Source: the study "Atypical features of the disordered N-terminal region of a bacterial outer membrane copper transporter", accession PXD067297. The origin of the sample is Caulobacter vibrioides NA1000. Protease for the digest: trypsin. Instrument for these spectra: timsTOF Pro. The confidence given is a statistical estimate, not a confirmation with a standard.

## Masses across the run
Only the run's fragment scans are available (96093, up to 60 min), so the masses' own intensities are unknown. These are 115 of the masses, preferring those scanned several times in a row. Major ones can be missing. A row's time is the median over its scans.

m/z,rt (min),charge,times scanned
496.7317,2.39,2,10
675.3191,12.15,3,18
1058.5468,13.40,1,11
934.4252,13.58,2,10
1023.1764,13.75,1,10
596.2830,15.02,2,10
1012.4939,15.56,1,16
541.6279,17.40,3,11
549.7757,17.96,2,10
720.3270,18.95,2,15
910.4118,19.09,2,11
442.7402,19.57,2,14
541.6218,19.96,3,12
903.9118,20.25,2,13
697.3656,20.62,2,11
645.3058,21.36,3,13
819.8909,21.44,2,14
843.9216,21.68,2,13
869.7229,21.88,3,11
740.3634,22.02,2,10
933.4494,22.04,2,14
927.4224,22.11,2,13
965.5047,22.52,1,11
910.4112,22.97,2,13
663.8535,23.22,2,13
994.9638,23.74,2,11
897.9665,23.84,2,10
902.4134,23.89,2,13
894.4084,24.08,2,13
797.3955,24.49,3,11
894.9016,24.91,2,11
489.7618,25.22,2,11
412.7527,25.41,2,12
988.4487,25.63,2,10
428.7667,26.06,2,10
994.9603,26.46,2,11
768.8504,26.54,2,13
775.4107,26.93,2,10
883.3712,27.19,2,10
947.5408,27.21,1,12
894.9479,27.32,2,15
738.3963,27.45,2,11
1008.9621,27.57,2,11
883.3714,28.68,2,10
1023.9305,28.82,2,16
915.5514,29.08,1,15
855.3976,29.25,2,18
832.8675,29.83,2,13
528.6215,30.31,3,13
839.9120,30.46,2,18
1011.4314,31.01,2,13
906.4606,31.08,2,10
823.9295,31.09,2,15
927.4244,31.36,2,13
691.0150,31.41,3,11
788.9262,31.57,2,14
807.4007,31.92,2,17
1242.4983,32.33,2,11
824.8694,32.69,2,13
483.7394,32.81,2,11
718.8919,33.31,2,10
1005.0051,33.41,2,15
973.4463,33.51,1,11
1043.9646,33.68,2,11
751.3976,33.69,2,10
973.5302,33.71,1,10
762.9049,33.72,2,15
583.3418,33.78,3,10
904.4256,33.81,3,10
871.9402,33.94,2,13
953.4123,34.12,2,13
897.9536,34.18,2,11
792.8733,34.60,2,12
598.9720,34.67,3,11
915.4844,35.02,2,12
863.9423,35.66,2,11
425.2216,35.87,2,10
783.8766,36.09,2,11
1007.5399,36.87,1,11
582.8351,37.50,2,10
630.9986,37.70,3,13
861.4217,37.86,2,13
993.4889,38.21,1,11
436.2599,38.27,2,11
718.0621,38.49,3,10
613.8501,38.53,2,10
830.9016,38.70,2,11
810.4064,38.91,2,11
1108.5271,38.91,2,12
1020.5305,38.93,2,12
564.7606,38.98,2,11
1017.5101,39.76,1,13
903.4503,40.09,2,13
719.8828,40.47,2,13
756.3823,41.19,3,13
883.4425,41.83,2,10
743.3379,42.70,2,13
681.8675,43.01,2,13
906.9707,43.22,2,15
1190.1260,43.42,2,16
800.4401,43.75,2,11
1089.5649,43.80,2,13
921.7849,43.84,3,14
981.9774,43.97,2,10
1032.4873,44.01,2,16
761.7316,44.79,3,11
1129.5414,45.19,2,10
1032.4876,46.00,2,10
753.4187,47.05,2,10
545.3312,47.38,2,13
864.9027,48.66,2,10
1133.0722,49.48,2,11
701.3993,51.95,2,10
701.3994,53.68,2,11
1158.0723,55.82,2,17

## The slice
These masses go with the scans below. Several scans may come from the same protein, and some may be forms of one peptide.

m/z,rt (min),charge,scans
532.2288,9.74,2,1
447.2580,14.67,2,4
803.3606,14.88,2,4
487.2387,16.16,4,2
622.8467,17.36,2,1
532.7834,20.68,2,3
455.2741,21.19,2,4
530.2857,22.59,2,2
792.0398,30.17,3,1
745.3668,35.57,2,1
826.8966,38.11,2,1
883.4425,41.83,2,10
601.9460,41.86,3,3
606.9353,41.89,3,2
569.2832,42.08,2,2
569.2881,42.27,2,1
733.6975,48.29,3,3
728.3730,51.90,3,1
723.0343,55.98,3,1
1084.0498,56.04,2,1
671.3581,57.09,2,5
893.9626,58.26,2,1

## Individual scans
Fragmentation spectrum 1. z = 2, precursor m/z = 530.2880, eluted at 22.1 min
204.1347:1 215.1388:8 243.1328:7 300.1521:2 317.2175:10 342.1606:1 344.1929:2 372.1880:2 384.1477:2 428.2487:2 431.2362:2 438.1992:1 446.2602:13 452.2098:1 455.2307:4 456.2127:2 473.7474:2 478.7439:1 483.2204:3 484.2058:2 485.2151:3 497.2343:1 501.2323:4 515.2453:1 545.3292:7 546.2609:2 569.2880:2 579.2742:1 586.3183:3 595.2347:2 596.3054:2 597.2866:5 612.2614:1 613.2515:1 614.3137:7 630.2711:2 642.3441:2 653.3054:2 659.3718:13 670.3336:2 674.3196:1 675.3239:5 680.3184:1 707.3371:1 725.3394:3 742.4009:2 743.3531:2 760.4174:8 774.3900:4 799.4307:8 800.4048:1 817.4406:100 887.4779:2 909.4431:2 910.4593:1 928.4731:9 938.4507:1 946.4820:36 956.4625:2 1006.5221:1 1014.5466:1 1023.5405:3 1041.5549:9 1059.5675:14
Fragment ions:
- y2, 204.1347
- a2, 215.1388
- b2, 243.1328
- b3, 300.1521
- y3, 317.2175
- GTNV internal, 372.1880
- y4-H2O, 428.2487
- y4, 446.2602
- y9++, 473.7474
- b5-H2O, 497.2343
- b5, 515.2453
- y5, 545.3292
- a6, 586.3183
- b6-H2O, 596.3054
- b6-NH3, 597.2866
- b6, 614.3137
- y6-NH3, 642.3441
- y6, 659.3718
- b7-H2O, 725.3394
- y7-H2O, 742.4009
- b7, 743.3531
- y7, 760.4174
- y8-H2O, 799.4307
- y8, 817.4406
- y9-H2O, 928.4731
- y9, 946.4820
- prec, 1059.5675
Shortlist:
  LEGTNVELGK (near certain, 99%)
From: Succinate--CoA ligase [ADP-forming] subunit beta (sucC, B8GYZ1)

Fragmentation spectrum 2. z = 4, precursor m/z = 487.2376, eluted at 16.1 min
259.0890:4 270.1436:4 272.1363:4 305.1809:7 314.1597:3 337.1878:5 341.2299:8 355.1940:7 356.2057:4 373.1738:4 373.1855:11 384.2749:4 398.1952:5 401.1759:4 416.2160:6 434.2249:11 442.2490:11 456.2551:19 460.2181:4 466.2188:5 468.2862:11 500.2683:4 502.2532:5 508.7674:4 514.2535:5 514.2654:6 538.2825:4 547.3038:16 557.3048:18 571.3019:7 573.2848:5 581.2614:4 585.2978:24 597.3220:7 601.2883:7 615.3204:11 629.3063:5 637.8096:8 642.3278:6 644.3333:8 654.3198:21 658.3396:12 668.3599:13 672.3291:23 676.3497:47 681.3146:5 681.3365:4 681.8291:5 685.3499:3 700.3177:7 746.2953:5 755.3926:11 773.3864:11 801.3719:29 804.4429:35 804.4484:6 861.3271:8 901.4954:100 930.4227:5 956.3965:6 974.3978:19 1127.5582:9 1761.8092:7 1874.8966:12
Fragment ions:
- RD internal, 272.1363
- y3, 305.1809
- PKE-H2O internal, 337.1878
- b3, 341.2299
- PKE internal, 355.1940
- RDE internal, 401.1759
- y4-H2O, 416.2160
- y4, 434.2249
- y8-H2O++, 442.2490
- b4, 456.2551
- KEIE internal, 500.2683
- y9++, 508.7674
- y5, 547.3038
- a5, 557.3048
- y10++, 573.2848
- b5, 585.2978
- PKEIE internal, 597.3220
- y11++, 637.8096
- a6, 644.3333
- b6-H2O, 654.3198
- y6-H2O, 658.3396
- PKEIEA internal, 668.3599
- b6, 672.3291
- y6, 676.3497
- b12++, 700.3177
- b7, 801.3719
- y7, 804.4484
- y8, 901.4954
- b8, 930.4227
- y10-H2O, 1127.5582
- y15, 1761.8092
- y16, 1874.8966
Shortlist:
  ALRDESEEDPKEIEASK (near certain, 99%)
From: Succinate--CoA ligase [ADP-forming] subunit beta (sucC, B8GYZ1)

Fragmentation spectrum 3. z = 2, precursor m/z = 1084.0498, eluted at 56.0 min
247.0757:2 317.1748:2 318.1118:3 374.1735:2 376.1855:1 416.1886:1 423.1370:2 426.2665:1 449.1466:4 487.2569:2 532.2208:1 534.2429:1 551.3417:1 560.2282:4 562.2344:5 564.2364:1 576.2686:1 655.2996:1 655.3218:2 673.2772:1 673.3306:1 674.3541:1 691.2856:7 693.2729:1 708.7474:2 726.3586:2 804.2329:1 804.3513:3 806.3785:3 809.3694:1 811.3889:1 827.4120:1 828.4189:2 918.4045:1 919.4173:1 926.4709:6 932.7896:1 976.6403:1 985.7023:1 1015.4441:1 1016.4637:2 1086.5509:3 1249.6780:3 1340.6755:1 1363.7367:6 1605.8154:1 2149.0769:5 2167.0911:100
Fragment ions:
- b2, 247.0757
- b3, 318.1118
- MLE internal, 374.1735
- b4, 449.1466
- MLEI internal, 487.2569
- a5, 534.2429
- b5, 562.2344
- y5, 655.3218
- b6-H2O, 673.2772
- b6, 691.2856
- y6, 726.3586
- b7, 804.3513
- y7, 827.4120
- b8, 918.4045
- y8, 926.4709
- b9, 1015.4441
- y11, 1249.6780
- b12, 1340.6755
- y12, 1363.7367
- prec, 2167.0911
Shortlist:
  DMAMLEINPLIVTADDHLR (near certain, 99%)
From: Succinate--CoA ligase [ADP-forming] subunit beta (sucC, B8GYZ1)

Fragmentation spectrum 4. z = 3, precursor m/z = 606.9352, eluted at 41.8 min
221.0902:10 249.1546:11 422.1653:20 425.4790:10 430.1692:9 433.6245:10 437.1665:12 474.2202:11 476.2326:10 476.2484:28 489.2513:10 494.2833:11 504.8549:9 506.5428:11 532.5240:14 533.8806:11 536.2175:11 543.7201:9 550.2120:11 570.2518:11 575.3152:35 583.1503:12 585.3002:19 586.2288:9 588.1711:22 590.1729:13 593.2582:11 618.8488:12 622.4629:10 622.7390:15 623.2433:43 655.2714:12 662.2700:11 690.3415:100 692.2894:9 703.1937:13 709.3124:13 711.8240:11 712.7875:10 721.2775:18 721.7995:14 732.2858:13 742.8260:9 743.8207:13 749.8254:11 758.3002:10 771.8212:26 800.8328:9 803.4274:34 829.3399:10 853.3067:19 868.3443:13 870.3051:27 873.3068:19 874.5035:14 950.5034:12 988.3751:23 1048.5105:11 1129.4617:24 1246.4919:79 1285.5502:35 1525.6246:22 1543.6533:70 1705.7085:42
Fragment ions:
- y6, 476.2484
- y7, 575.3152
- y8, 690.3415
- y16++, 771.8212
- y9, 803.4274
- y10, 950.5034
- b10, 1129.4617
- y16-NH3, 1525.6246
- y17, 1705.7085
Shortlist:
  LYGAEPANFLDVGGGASK + an iron(III) ion in place of three protons (+52.911 Da) (site open) (toss-up, 40%)
From: Succinate--CoA ligase [ADP-forming] subunit beta (sucC, B8GYZ1), if the peptide is right

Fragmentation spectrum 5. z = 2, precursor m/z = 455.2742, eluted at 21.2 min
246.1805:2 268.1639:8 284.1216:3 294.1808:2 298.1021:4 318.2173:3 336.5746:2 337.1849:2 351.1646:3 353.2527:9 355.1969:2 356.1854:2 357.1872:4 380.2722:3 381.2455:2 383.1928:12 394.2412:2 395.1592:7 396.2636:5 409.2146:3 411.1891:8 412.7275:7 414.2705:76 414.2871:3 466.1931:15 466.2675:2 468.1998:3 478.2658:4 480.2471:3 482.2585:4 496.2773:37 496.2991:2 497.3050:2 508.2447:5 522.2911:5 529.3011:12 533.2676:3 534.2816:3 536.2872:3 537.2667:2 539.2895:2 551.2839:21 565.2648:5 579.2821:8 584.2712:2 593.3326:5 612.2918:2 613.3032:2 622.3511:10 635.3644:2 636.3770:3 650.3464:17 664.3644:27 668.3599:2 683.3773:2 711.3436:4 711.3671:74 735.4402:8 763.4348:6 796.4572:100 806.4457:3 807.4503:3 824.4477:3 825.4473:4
Fragment ions:
- y2, 246.1805
- IT(-18.01)A internal, 268.1639
- ADP internal, 284.1216
- a4, 353.2527
- b4, 381.2455
- IT(-18.01)AD internal, 383.1928
- y4-H2O, 396.2636
- y4, 414.2705
- b5-H2O, 478.2658
- b5, 496.2773
- y5, 529.3011
- b6, 593.3326
- b7, 664.3644
- y7, 683.3773
- a8, 735.4402
- b8, 763.4348
- y8, 796.4572
Shortlist:
  IIT(-18.01)ADPAVK (likely, 80%)
From: Succinate--CoA ligase [ADP-forming] subunit beta (sucC, B8GYZ1), if the peptide is right

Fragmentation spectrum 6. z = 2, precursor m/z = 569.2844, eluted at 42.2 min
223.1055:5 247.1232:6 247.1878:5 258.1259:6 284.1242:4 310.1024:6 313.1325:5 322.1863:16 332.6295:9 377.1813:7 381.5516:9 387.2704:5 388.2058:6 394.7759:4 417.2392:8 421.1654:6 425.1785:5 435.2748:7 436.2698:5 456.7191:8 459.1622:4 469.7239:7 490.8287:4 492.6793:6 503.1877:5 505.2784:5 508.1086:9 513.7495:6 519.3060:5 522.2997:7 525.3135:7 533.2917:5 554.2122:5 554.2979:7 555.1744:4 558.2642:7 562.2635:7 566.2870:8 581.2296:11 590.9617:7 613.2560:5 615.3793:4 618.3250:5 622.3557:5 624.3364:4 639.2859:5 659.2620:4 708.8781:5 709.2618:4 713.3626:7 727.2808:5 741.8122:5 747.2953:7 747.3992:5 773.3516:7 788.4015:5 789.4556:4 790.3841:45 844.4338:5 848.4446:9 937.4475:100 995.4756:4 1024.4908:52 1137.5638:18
Fragment ions:
- y2, 322.1863
- y3, 435.2748
- y4-NH3, 505.2784
- y4, 522.2997
- y5-H2O, 618.3250
- y7-NH3, 773.3516
- y7, 790.3841
- y8, 937.4475
- y9, 1024.4908
- prec, 1137.5638
Shortlist:
  LSFD(-18.01)GNSLFR (likely, 70%)
  LSFDGNS(-18.01)LFR (long shot, 15%)
Same sequence; the site is what is uncertain.
From: Succinate--CoA ligase [ADP-forming] subunit beta (sucC, B8GYZ1)

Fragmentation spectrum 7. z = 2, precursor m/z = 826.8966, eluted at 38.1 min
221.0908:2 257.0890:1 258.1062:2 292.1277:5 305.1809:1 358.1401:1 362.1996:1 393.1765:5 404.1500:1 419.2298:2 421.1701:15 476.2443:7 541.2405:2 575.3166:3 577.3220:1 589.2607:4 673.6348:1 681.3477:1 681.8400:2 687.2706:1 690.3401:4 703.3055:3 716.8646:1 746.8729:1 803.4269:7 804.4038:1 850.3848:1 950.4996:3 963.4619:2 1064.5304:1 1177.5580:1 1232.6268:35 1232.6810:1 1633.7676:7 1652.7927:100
Fragment ions:
- b2, 221.0908
- GAE internal, 258.1062
- b3, 292.1277
- y3, 305.1809
- y4, 362.1996
- a4, 393.1765
- y5, 419.2298
- b4, 421.1701
- y6, 476.2443
- y7, 575.3166
- b6, 589.2607
- y14++, 681.3477
- y8, 690.3401
- b7, 703.3055
- y15++, 716.8646
- y9, 803.4269
- b8, 850.3848
- y10, 950.4996
- b9, 963.4619
- y11, 1064.5304
- b11, 1177.5580
- y13, 1232.6268
- prec, 1652.7927
Shortlist:
  YGAEPANFLDVGGGASK (near certain, 99%)
From: Succinate--CoA ligase [ADP-forming] subunit beta (sucC, B8GYZ1)

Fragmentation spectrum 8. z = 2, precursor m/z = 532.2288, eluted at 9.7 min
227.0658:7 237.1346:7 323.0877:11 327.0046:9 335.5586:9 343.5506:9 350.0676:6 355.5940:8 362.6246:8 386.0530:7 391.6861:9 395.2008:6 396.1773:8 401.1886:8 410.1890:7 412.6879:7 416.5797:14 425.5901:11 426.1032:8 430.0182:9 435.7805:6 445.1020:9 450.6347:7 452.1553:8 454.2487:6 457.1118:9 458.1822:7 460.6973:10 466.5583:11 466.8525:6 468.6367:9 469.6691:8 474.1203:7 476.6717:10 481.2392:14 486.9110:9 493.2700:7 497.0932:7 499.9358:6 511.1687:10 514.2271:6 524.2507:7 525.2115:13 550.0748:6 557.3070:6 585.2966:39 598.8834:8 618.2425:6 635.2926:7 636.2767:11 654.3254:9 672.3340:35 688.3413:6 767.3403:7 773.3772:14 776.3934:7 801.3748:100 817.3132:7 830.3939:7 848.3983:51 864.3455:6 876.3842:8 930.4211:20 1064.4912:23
Against scan 2, this peptide measures about 882.48 Da lighter. The peaks in common include scan 2's b5, b6, b7 and b8.
Fragment ions:
- b7++, 401.1886
- a5, 557.3070
- b5, 585.2966
- b6-H2O, 654.3254
- b6, 672.3340
- a7, 773.3772
- b7, 801.3748
- b8, 930.4211
Shortlist:
  ALRDESEED (very likely, 90%)
From: Succinate--CoA ligase [ADP-forming] subunit beta (sucC, B8GYZ1)

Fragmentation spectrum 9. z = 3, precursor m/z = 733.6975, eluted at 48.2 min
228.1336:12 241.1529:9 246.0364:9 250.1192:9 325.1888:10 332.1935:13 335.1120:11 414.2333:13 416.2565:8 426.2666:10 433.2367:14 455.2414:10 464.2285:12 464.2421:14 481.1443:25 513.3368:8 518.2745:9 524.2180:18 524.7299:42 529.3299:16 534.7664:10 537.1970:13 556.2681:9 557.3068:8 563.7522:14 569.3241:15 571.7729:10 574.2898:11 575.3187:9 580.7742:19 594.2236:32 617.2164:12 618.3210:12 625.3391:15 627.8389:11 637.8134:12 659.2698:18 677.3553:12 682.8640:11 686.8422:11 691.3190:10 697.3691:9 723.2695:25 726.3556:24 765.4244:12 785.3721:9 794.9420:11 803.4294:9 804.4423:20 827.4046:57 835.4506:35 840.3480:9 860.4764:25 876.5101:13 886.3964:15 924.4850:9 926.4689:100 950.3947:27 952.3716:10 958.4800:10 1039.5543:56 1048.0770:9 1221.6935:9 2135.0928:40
Relative to scan 3, this peptide measures about 31.99 Da heavier. Shared peaks include scan 3's y6, y7 and y8. Shifted by that mass: that scan's b4 to 481.1443, b5 to 594.2236, b6 to 723.2695, b8 to 950.3947.
Fragment ions:
- INP internal, 325.1888
- b4, 481.1443
- b5, 594.2236
- y11++, 625.3391
- b6-CH4SO, 659.2698
- b6, 723.2695
- y6, 726.3556
- y14++, 803.4294
- y7, 827.4046
- b8-CH4SO, 886.3964
- y16-H2O++, 924.4850
- y8, 926.4689
- b8, 950.3947
- y9, 1039.5543
Shortlist:
  DM(+15.99)AM(+15.99)LEINPLIVTADDHLR (very likely, 90%)
From: Succinate--CoA ligase [ADP-forming] subunit beta (sucC, B8GYZ1)

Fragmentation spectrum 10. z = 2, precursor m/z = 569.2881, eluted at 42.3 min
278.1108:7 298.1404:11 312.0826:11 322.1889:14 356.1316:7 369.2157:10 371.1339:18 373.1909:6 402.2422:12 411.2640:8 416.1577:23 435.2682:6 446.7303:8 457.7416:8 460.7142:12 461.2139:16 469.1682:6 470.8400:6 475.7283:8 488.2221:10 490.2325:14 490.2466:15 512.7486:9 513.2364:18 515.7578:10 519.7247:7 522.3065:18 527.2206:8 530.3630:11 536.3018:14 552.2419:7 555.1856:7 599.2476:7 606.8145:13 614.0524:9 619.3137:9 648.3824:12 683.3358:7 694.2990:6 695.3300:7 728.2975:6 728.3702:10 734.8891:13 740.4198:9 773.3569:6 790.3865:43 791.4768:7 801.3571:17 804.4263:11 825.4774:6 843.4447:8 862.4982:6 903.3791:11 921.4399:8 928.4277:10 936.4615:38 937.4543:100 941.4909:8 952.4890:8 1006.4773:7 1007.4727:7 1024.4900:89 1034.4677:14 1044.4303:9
Fragment ions:
- y2, 322.1889
- FD(-18.01)GN internal, 416.1577
- y8-NH3++, 460.7142
- y9++, 512.7486
- y4, 522.3065
- b6-NH3, 599.2476
- y7-NH3, 773.3569
- y7, 790.3865
- y8, 937.4543
- y9-H2O, 1006.4773
- y9-H2O 13C, 1007.4727
- y9, 1024.4900
Shortlist:
  LSFD(-18.01)GNSLFR (very likely, 85%)
From: Succinate--CoA ligase [ADP-forming] subunit beta (sucC, B8GYZ1)

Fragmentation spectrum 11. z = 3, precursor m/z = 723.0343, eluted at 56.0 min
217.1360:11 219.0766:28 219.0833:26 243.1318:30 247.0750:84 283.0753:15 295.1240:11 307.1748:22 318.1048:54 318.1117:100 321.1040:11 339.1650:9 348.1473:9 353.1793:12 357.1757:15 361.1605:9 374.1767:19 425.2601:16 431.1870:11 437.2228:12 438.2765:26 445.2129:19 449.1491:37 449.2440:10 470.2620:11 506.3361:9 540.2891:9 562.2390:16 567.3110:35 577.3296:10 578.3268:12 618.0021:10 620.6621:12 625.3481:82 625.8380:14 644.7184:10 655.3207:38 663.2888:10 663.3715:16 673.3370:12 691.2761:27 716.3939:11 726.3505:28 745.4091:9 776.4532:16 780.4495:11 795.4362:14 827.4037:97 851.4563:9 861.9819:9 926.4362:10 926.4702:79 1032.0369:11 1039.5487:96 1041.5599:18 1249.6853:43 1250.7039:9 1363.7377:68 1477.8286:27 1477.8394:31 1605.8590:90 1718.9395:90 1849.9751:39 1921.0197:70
Same neutral mass as scan 3, in a different charge state and at about the same time. Shared peaks include scan 3's b5, b6, y5, y6, y7, y8, y11 and y12.
Fragment ions:
- a2, 219.0766
- LE internal, 243.1318
- b2, 247.0750
- b3, 318.1117
- EIN-H2O internal, 339.1650
- EIN internal, 357.1757
- MLE internal, 374.1767
- y3, 425.2601
- AMLE internal, 445.2129
- b4, 449.1491
- LEIN internal, 470.2620
- y4, 540.2891
- b5, 562.2390
- y11++, 625.3481
- y5, 655.3207
- b6, 691.2761
- y6, 726.3505
- y7, 827.4037
- y15-NH3++, 851.4563
- y8, 926.4702
- y9, 1039.5487
- y11, 1249.6853
- y12, 1363.7377
- y14, 1605.8590
- y15, 1718.9395
- y16, 1849.9751
- y17, 1921.0197
Shortlist:
  DMAMLEINPLIVTADDHLR (near certain, 99%)
From: Succinate--CoA ligase [ADP-forming] subunit beta (sucC, B8GYZ1)

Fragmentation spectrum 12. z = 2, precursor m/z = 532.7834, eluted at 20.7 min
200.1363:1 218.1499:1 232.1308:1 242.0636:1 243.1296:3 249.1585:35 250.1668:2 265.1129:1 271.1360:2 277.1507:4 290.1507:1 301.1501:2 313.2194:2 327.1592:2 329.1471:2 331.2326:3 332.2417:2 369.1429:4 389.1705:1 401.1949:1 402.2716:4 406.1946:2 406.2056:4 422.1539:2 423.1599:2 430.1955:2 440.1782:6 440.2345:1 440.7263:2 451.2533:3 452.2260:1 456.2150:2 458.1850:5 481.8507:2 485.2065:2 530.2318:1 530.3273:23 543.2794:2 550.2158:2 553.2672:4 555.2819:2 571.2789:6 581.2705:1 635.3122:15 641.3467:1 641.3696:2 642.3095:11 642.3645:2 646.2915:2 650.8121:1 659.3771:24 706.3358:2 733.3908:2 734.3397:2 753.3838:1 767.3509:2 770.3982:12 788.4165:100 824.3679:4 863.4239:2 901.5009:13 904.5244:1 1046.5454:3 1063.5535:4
Fragment ions:
- y2, 218.1499
- a2, 249.1585
- b2, 277.1507
- EGAA internal, 329.1471
- y3, 331.2326
- y4, 402.2716
- b3, 406.1946
- y9++, 451.2533
- y6, 530.3273
- y7-H2O, 641.3696
- y7, 659.3771
- a7, 706.3358
- b7, 734.3397
- y8-H2O, 770.3982
- y8, 788.4165
- y9, 901.5009
Shortlist:
  YIEEGAAIAK (near certain, 99%)
From: Succinate--CoA ligase [ADP-forming] subunit beta (sucC, B8GYZ1)

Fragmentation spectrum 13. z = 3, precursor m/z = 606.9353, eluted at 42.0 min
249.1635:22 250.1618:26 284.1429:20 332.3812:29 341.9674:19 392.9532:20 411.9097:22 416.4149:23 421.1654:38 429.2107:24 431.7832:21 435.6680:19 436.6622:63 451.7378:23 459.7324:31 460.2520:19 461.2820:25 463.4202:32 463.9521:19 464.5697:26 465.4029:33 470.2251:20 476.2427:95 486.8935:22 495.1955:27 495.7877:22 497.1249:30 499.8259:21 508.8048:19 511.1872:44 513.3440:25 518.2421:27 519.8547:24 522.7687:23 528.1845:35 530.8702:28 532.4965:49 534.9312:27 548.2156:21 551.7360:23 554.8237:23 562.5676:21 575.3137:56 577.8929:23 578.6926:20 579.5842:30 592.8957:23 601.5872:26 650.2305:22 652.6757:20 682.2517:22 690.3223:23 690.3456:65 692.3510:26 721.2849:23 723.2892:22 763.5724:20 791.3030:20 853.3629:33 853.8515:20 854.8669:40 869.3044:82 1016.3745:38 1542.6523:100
Fragment ions:
- a2, 249.1635
- y6, 476.2427
- y7, 575.3137
- y8, 690.3456
- y17++, 853.3629
- b8, 869.3044
- b9, 1016.3745
- y16, 1542.6523
Shortlist:
  LYGAEPANFLDVGGGASK + an iron(III) ion in place of three protons (+52.911 Da) (site open) (toss-up, 40%)
From: Succinate--CoA ligase [ADP-forming] subunit beta (sucC, B8GYZ1), if the peptide is right

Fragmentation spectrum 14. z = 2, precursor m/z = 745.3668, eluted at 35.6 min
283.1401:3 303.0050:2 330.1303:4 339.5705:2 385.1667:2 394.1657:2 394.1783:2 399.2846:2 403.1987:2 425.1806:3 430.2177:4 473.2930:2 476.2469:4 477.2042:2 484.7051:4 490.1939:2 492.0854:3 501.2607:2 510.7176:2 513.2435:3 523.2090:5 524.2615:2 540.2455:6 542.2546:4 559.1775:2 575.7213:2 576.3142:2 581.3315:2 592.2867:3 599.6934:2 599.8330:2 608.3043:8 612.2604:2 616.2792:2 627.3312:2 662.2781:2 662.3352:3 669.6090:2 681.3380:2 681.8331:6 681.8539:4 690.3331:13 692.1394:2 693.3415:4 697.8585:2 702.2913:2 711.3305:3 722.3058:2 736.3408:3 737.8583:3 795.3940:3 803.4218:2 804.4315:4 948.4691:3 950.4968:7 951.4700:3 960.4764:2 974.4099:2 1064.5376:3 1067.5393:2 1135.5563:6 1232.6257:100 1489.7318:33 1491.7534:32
Compared with scan 7, this peptide measures about 163.06 Da lighter. Recurring here: scan 7's y6, y8, y9, y10, y11, y13 and y14++. Shifted by that mass: scan 7's b7 to 540.2455 (b6 here).
Fragment ions:
- PAN internal, 283.1401
- y6, 476.2469
- b6-NH3, 523.2090
- y11-NH3++, 524.2615
- b6, 540.2455
- y13-NH3++, 608.3043
- y14++, 681.3380
- y8, 690.3331
- y9, 803.4218
- y10, 950.4968
- y11, 1064.5376
- y12, 1135.5563
- y13, 1232.6257
- prec, 1489.7318
Shortlist:
  GAEPANFLDVGGGASK (near certain, 99%)
From: Succinate--CoA ligase [ADP-forming] subunit beta (sucC, B8GYZ1)

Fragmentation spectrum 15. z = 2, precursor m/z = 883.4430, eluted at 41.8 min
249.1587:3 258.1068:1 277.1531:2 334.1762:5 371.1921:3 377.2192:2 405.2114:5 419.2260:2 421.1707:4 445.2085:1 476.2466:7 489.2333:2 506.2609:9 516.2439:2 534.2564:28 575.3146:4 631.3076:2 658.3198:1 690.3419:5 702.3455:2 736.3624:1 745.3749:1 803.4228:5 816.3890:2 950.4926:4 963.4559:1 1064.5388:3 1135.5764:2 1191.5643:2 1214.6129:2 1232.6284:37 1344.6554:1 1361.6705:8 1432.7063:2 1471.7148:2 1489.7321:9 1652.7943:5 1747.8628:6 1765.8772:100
Against scan 7, this peptide measures about 113.09 Da heavier. The peaks in common include that scan's y5, y6, y7, y8, y9, y10, y11 and y13. Moved by the same mass: that scan's b2 to 334.1762 (b3 here), b3 to 405.2114 (b4 here), b4 to 534.2564 (b5 here), b6 to 702.3455 (b7 here), b7 to 816.3890 (b8 here).
Fragment ions:
- a2, 249.1587
- GAE internal, 258.1068
- b2, 277.1531
- b3, 334.1762
- a4, 377.2192
- b4, 405.2114
- y5, 419.2260
- YGAE internal, 421.1707
- y6, 476.2466
- a5, 506.2609
- b5-H2O, 516.2439
- b5, 534.2564
- y7, 575.3146
- b6, 631.3076
- PANFLD internal, 658.3198
- y8, 690.3419
- b7, 702.3455
- y16-H2O++, 736.3624
- y16++, 745.3749
- y9, 803.4228
- b8, 816.3890
- y10, 950.4926
- b9, 963.4559
- y11, 1064.5388
- y12, 1135.5764
- b11, 1191.5643
- y13-H2O, 1214.6129
- y13, 1232.6284
- y14-NH3, 1344.6554
- y14, 1361.6705
- y15, 1432.7063
- y16-H2O, 1471.7148
- y16, 1489.7321
- y17, 1652.7943
- prec, 1765.8772
Shortlist:
  LYGAEPANFLDVGGGASK (near certain, 99%)
From: Succinate--CoA ligase [ADP-forming] subunit beta (sucC, B8GYZ1)

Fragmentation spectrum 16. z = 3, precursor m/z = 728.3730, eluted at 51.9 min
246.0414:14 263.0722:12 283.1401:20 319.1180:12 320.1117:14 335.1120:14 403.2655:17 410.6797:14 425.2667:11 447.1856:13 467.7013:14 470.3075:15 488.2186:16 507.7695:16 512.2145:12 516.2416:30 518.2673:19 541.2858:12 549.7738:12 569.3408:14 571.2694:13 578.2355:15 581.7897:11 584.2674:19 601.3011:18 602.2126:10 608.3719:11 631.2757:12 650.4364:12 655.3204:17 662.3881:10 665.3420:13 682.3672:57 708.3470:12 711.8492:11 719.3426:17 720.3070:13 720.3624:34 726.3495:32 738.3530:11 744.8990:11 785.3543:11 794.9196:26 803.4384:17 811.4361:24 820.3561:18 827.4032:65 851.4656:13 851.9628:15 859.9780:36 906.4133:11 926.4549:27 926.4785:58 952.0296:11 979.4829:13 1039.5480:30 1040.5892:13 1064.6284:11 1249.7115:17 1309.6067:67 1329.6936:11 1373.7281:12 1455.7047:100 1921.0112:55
Relative to scan 9, this peptide measures about 15.97 Da lighter. Shared peaks include that scan's y6, y7, y8, y9 and y14++.
Fragment ions:
- b2, 263.0722
- y3, 425.2667
- b5, 578.2355
- y5, 655.3204
- y12++, 682.3672
- y6-H2O, 708.3470
- y6, 726.3495
- y14-NH3++, 794.9196
- y14++, 803.4384
- b7, 820.3561
- y7, 827.4032
- y15-NH3++, 851.4656
- y15-NH3++ 13C, 851.9628
- y15++, 859.9780
- y8, 926.4785
- y9, 1039.5480
- y11, 1249.7115
- y17, 1921.0112
Shortlist:
  DM(+15.99)AMLEINPLIVTADDHLR (very likely, 85%)
  DMAM(+15.99)LEINPLIVTADDHLR (long shot, 5%)
Same sequence; the site is what is uncertain.
From: Succinate--CoA ligase [ADP-forming] subunit beta (sucC, B8GYZ1)

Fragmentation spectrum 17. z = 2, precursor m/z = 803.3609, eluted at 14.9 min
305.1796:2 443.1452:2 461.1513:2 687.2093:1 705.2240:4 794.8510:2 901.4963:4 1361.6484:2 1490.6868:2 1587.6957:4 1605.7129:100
Compared with scan 2, the neutral mass is about 340.21 Da lighter. The peaks in common include that scan's y3 and y8. Moved by the same mass: that scan's b7 to 461.1513 (b4 here).
Fragment ions:
- y3, 305.1796
- b4-H2O, 443.1452
- b4, 461.1513
- b6-H2O, 687.2093
- b6, 705.2240
- prec-NH3++, 794.8510
- y8, 901.4963
- y12, 1361.6484
- y13, 1490.6868
- prec, 1605.7129
Shortlist:
  DESEEDPKEIEASK (very likely, 90%)
From: Succinate--CoA ligase [ADP-forming] subunit beta (sucC, B8GYZ1)

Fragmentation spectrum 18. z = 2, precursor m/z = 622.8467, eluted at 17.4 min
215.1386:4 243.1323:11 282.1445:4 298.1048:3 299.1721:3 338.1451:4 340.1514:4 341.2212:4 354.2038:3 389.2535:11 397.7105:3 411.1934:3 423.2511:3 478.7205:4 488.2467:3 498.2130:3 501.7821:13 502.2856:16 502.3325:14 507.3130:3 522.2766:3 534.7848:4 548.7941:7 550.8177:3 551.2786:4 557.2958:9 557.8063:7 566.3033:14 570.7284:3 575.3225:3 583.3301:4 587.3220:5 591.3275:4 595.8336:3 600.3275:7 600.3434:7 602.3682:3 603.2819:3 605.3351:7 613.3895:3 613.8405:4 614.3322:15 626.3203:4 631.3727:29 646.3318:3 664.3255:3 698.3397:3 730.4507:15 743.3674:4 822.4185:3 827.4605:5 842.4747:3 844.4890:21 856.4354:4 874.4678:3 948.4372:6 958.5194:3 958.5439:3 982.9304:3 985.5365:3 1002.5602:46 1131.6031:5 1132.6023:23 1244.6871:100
Against scan 1, the neutral mass is about 185.12 Da heavier. Recurring here: scan 1's b2 and b7. Moved by the same mass: scan 1's y2 to 389.2535 (y3 here), y3 to 502.3325 (y4 here), y4 to 631.3727 (y5 here), y5 to 730.4507 (y6 here), y6 to 844.4890 (y7 here).
Fragment ions:
- a2, 215.1386
- b2, 243.1323
- b3-H2O, 282.1445
- y3, 389.2535
- b5-NH3, 498.2130
- y9++, 501.7821
- y9++ 13C, 502.2856
- y4, 502.3325
- y10-H2O++, 557.2958
- y10++, 566.3033
- prec-H2O++, 613.8405
- prec-NH3++, 614.3322
- y5, 631.3727
- y6, 730.4507
- b7, 743.3674
- y7-NH3, 827.4605
- y7, 844.4890
- b8, 856.4354
- y9-NH3, 985.5365
- y9, 1002.5602
- y10, 1131.6031
- prec, 1244.6871
Shortlist:
  LEGTNVELGK(+57.02)K (likely, 70%)
From: Succinate--CoA ligase [ADP-forming] subunit beta (sucC, B8GYZ1), if the peptide is right

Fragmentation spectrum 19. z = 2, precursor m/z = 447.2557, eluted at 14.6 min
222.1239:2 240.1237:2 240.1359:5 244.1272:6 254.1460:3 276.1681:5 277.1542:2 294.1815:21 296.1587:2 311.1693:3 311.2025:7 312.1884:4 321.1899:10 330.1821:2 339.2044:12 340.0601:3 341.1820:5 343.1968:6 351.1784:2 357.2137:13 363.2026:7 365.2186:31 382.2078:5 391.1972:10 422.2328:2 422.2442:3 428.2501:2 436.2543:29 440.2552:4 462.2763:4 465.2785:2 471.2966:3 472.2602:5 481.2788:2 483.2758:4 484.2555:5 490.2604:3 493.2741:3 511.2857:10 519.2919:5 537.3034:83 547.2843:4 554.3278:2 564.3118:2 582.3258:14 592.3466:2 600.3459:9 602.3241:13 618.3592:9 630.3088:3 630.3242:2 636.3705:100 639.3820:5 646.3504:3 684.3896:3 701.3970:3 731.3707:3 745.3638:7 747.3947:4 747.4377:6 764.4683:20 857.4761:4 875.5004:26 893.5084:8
Fragment ions:
- b2-H2O, 240.1359
- TAA internal, 244.1272
- y2-NH3, 277.1542
- y2, 294.1815
- b3-H2O, 339.2044
- VTAA internal, 343.1968
- b3, 357.2137
- y3, 365.2186
- TAAF internal, 391.1972
- y4, 436.2543
- b4-H2O, 440.2552
- b5-H2O, 511.2857
- y5-H2O, 519.2919
- y5, 537.3034
- b6-H2O, 582.3258
- y6-H2O, 618.3592
- y6, 636.3705
- y7-NH3, 747.4377
- y7, 764.4683
- prec, 893.5084
Shortlist:
  EKVTAAFK (near certain, 99%)
From: Succinate--CoA ligase [ADP-forming] subunit beta (sucC, B8GYZ1)

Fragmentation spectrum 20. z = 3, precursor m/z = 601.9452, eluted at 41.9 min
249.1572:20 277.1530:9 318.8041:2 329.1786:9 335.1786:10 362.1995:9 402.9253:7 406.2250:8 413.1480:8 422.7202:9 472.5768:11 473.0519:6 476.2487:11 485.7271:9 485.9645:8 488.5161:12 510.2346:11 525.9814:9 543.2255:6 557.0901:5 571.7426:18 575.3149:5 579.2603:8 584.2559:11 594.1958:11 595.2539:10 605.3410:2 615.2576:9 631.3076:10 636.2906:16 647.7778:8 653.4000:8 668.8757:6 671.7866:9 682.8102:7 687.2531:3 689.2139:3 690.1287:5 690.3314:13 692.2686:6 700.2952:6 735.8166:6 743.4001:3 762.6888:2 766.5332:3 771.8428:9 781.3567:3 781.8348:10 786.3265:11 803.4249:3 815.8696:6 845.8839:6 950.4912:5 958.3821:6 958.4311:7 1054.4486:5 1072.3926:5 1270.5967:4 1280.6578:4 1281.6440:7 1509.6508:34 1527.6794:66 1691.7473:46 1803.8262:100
Fragment ions: nothing assigned
Shortlist: no reliable match

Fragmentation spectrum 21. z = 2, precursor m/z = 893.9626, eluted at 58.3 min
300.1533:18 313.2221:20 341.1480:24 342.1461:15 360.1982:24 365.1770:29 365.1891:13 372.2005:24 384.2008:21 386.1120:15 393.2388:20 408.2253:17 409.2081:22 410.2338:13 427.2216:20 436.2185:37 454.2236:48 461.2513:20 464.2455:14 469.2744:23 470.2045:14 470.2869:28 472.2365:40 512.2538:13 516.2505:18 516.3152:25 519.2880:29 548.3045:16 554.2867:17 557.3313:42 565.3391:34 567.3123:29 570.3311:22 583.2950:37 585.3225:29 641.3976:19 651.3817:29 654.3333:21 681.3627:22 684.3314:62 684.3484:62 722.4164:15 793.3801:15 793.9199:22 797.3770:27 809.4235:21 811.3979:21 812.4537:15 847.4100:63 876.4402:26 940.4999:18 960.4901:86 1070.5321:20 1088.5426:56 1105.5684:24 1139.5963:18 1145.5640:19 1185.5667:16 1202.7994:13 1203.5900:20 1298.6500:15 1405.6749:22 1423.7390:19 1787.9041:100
Fragment ions:
- b4-H2O, 341.1480
- y3, 365.1891
- b5-H2O, 454.2236
- LLNQ internal, 469.2744
- b5, 472.2365
- y4, 512.2538
- a6, 557.3313
- b6-H2O, 567.3123
- y5, 583.2950
- b6, 585.3225
- b7-H2O, 681.3627
- y6, 684.3314
- y14++, 793.9199
- b8-H2O, 809.4235
- y7, 847.4100
- b9, 940.4999
- y8, 960.4901
- y9-H2O, 1070.5321
- y9, 1088.5426
- y10-NH3, 1185.5667
- y11-NH3, 1298.6500
- b13-NH3, 1405.6749
Shortlist:
  EAASLLNQLYTAFM(+15.99)AK (very likely, 90%)
From: Succinate--CoA ligase [ADP-forming] subunit beta (sucC, B8GYZ1)

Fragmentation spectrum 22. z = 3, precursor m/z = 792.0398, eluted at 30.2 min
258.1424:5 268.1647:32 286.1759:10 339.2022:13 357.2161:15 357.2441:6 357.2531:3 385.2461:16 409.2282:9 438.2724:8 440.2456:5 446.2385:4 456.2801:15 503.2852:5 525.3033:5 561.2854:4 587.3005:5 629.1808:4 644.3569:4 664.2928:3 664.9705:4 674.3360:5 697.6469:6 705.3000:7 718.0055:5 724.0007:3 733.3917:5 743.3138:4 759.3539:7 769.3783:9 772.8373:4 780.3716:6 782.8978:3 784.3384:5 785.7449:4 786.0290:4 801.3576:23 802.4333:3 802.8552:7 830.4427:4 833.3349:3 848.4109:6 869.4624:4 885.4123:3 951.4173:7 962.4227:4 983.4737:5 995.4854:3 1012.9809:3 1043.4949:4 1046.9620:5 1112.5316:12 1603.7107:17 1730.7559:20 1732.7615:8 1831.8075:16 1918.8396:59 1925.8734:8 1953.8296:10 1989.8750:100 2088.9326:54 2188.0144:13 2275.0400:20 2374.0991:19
Fragment ions:
- y2-H2O, 258.1424
- b3-H2O, 268.1647
- b3, 286.1759
- SVVA internal, 357.2161
- b4, 385.2461
- b5-H2O, 438.2724
- b5, 456.2801
- b6-H2O, 525.3033
- y5, 561.2854
- b7, 644.3569
- y7, 769.3783
- y14++, 772.8373
- prec-H2O+++, 786.0290
- y15++, 801.3576
- y18-NH3++, 951.4173
- y9, 983.4737
- y10, 1112.5316
- y16, 1730.7559
- y17, 1831.8075
- y18, 1918.8396
- y19-CH4SO, 1925.8734
- y19, 1989.8750
- y20, 2088.9326
- y21, 2188.0144
- y22, 2275.0400
- prec, 2374.0991
Shortlist:
  VSVVASTEGGM(+15.99)DIEDVAHSTPEK (near certain, 99%)
From: Succinate--CoA ligase [ADP-forming] subunit beta (sucC, B8GYZ1)

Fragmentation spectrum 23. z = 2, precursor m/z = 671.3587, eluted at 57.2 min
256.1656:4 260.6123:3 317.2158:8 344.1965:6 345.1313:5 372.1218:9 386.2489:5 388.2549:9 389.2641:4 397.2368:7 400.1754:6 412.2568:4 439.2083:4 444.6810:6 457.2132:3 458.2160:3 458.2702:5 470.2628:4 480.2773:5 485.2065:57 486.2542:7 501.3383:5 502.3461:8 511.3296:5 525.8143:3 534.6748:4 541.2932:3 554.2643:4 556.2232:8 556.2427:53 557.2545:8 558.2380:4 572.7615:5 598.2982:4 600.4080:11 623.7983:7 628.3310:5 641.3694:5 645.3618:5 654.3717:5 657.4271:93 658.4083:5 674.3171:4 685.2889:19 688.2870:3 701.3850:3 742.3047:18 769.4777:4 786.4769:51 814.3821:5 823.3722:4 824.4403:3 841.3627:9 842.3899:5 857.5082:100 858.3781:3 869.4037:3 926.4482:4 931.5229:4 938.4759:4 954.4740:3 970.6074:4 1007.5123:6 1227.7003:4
Fragment ions:
- IAA internal, 256.1656
- y3, 317.2158
- b3, 372.1218
- y4, 388.2549
- a4, 457.2132
- b4, 485.2065
- y5, 501.3383
- b5, 556.2427
- y6, 600.4080
- y7, 657.4271
- b6, 685.2889
- b7, 742.3047
- y8, 786.4769
- b8-H2O, 823.3722
- y9, 857.5082
Shortlist:
  C(+39.99)DIIAEGVIAAVK (likely, 70%)
From: Succinate--CoA ligase [ADP-forming] subunit beta (sucC, B8GYZ1), if the peptide is right

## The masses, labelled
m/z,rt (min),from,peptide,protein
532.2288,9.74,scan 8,ALRDESEED,sucC
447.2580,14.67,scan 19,EKVTAAFK,sucC
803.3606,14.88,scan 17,DESEEDPKEIEASK,sucC
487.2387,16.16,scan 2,ALRDESEEDPKEIEASK,sucC
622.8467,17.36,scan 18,LEGTNVELGK(+57.02)K (uncertain),"sucC, if the peptide is right"
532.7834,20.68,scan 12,YIEEGAAIAK,sucC
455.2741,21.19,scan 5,IIT(-18.01)ADPAVK (uncertain),"sucC, if the peptide is right"
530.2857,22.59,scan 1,LEGTNVELGK,sucC
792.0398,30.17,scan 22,VSVVASTEGGM(+15.99)DIEDVAHSTPEK,sucC
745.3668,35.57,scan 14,GAEPANFLDVGGGASK,sucC
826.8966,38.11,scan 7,YGAEPANFLDVGGGASK,sucC
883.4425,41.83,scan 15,LYGAEPANFLDVGGGASK,sucC
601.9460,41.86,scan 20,not assigned,-
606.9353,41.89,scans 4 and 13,"LYGAEPANFLDVGGGASK, carrying an iron(III) ion in place of three protons (+52.911 Da) at an undetermined site (only a guess)","sucC, if the peptide is right"
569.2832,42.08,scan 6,LSFD(-18.01)GNSLFR (site uncertain),sucC
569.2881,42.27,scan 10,LSFD(-18.01)GNSLFR,sucC
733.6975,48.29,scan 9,DM(+15.99)AM(+15.99)LEINPLIVTADDHLR,sucC
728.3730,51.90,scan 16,DM(+15.99)AMLEINPLIVTADDHLR (site uncertain),sucC
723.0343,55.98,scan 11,DMAMLEINPLIVTADDHLR,sucC
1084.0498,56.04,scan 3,DMAMLEINPLIVTADDHLR,sucC
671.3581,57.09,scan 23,C(+39.99)DIIAEGVIAAVK (uncertain),"sucC, if the peptide is right"
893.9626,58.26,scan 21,EAASLLNQLYTAFM(+15.99)AK,sucC

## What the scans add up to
- Scans 1, 2, 3, 6, 7, 8, 9, 10, 11, 12, 14, 15, 16, 17, 19, 21 and 22: 13 peptides of Succinate--CoA ligase [ADP-forming] subunit beta (sucC, B8GYZ1). These scans cover residues 107-116, 131-153, 186-220, 226-235, 241-257, 288-313 and 359-368 of its 399 residues. Scans 4, 5, 13, 18 and 23 may belong here too.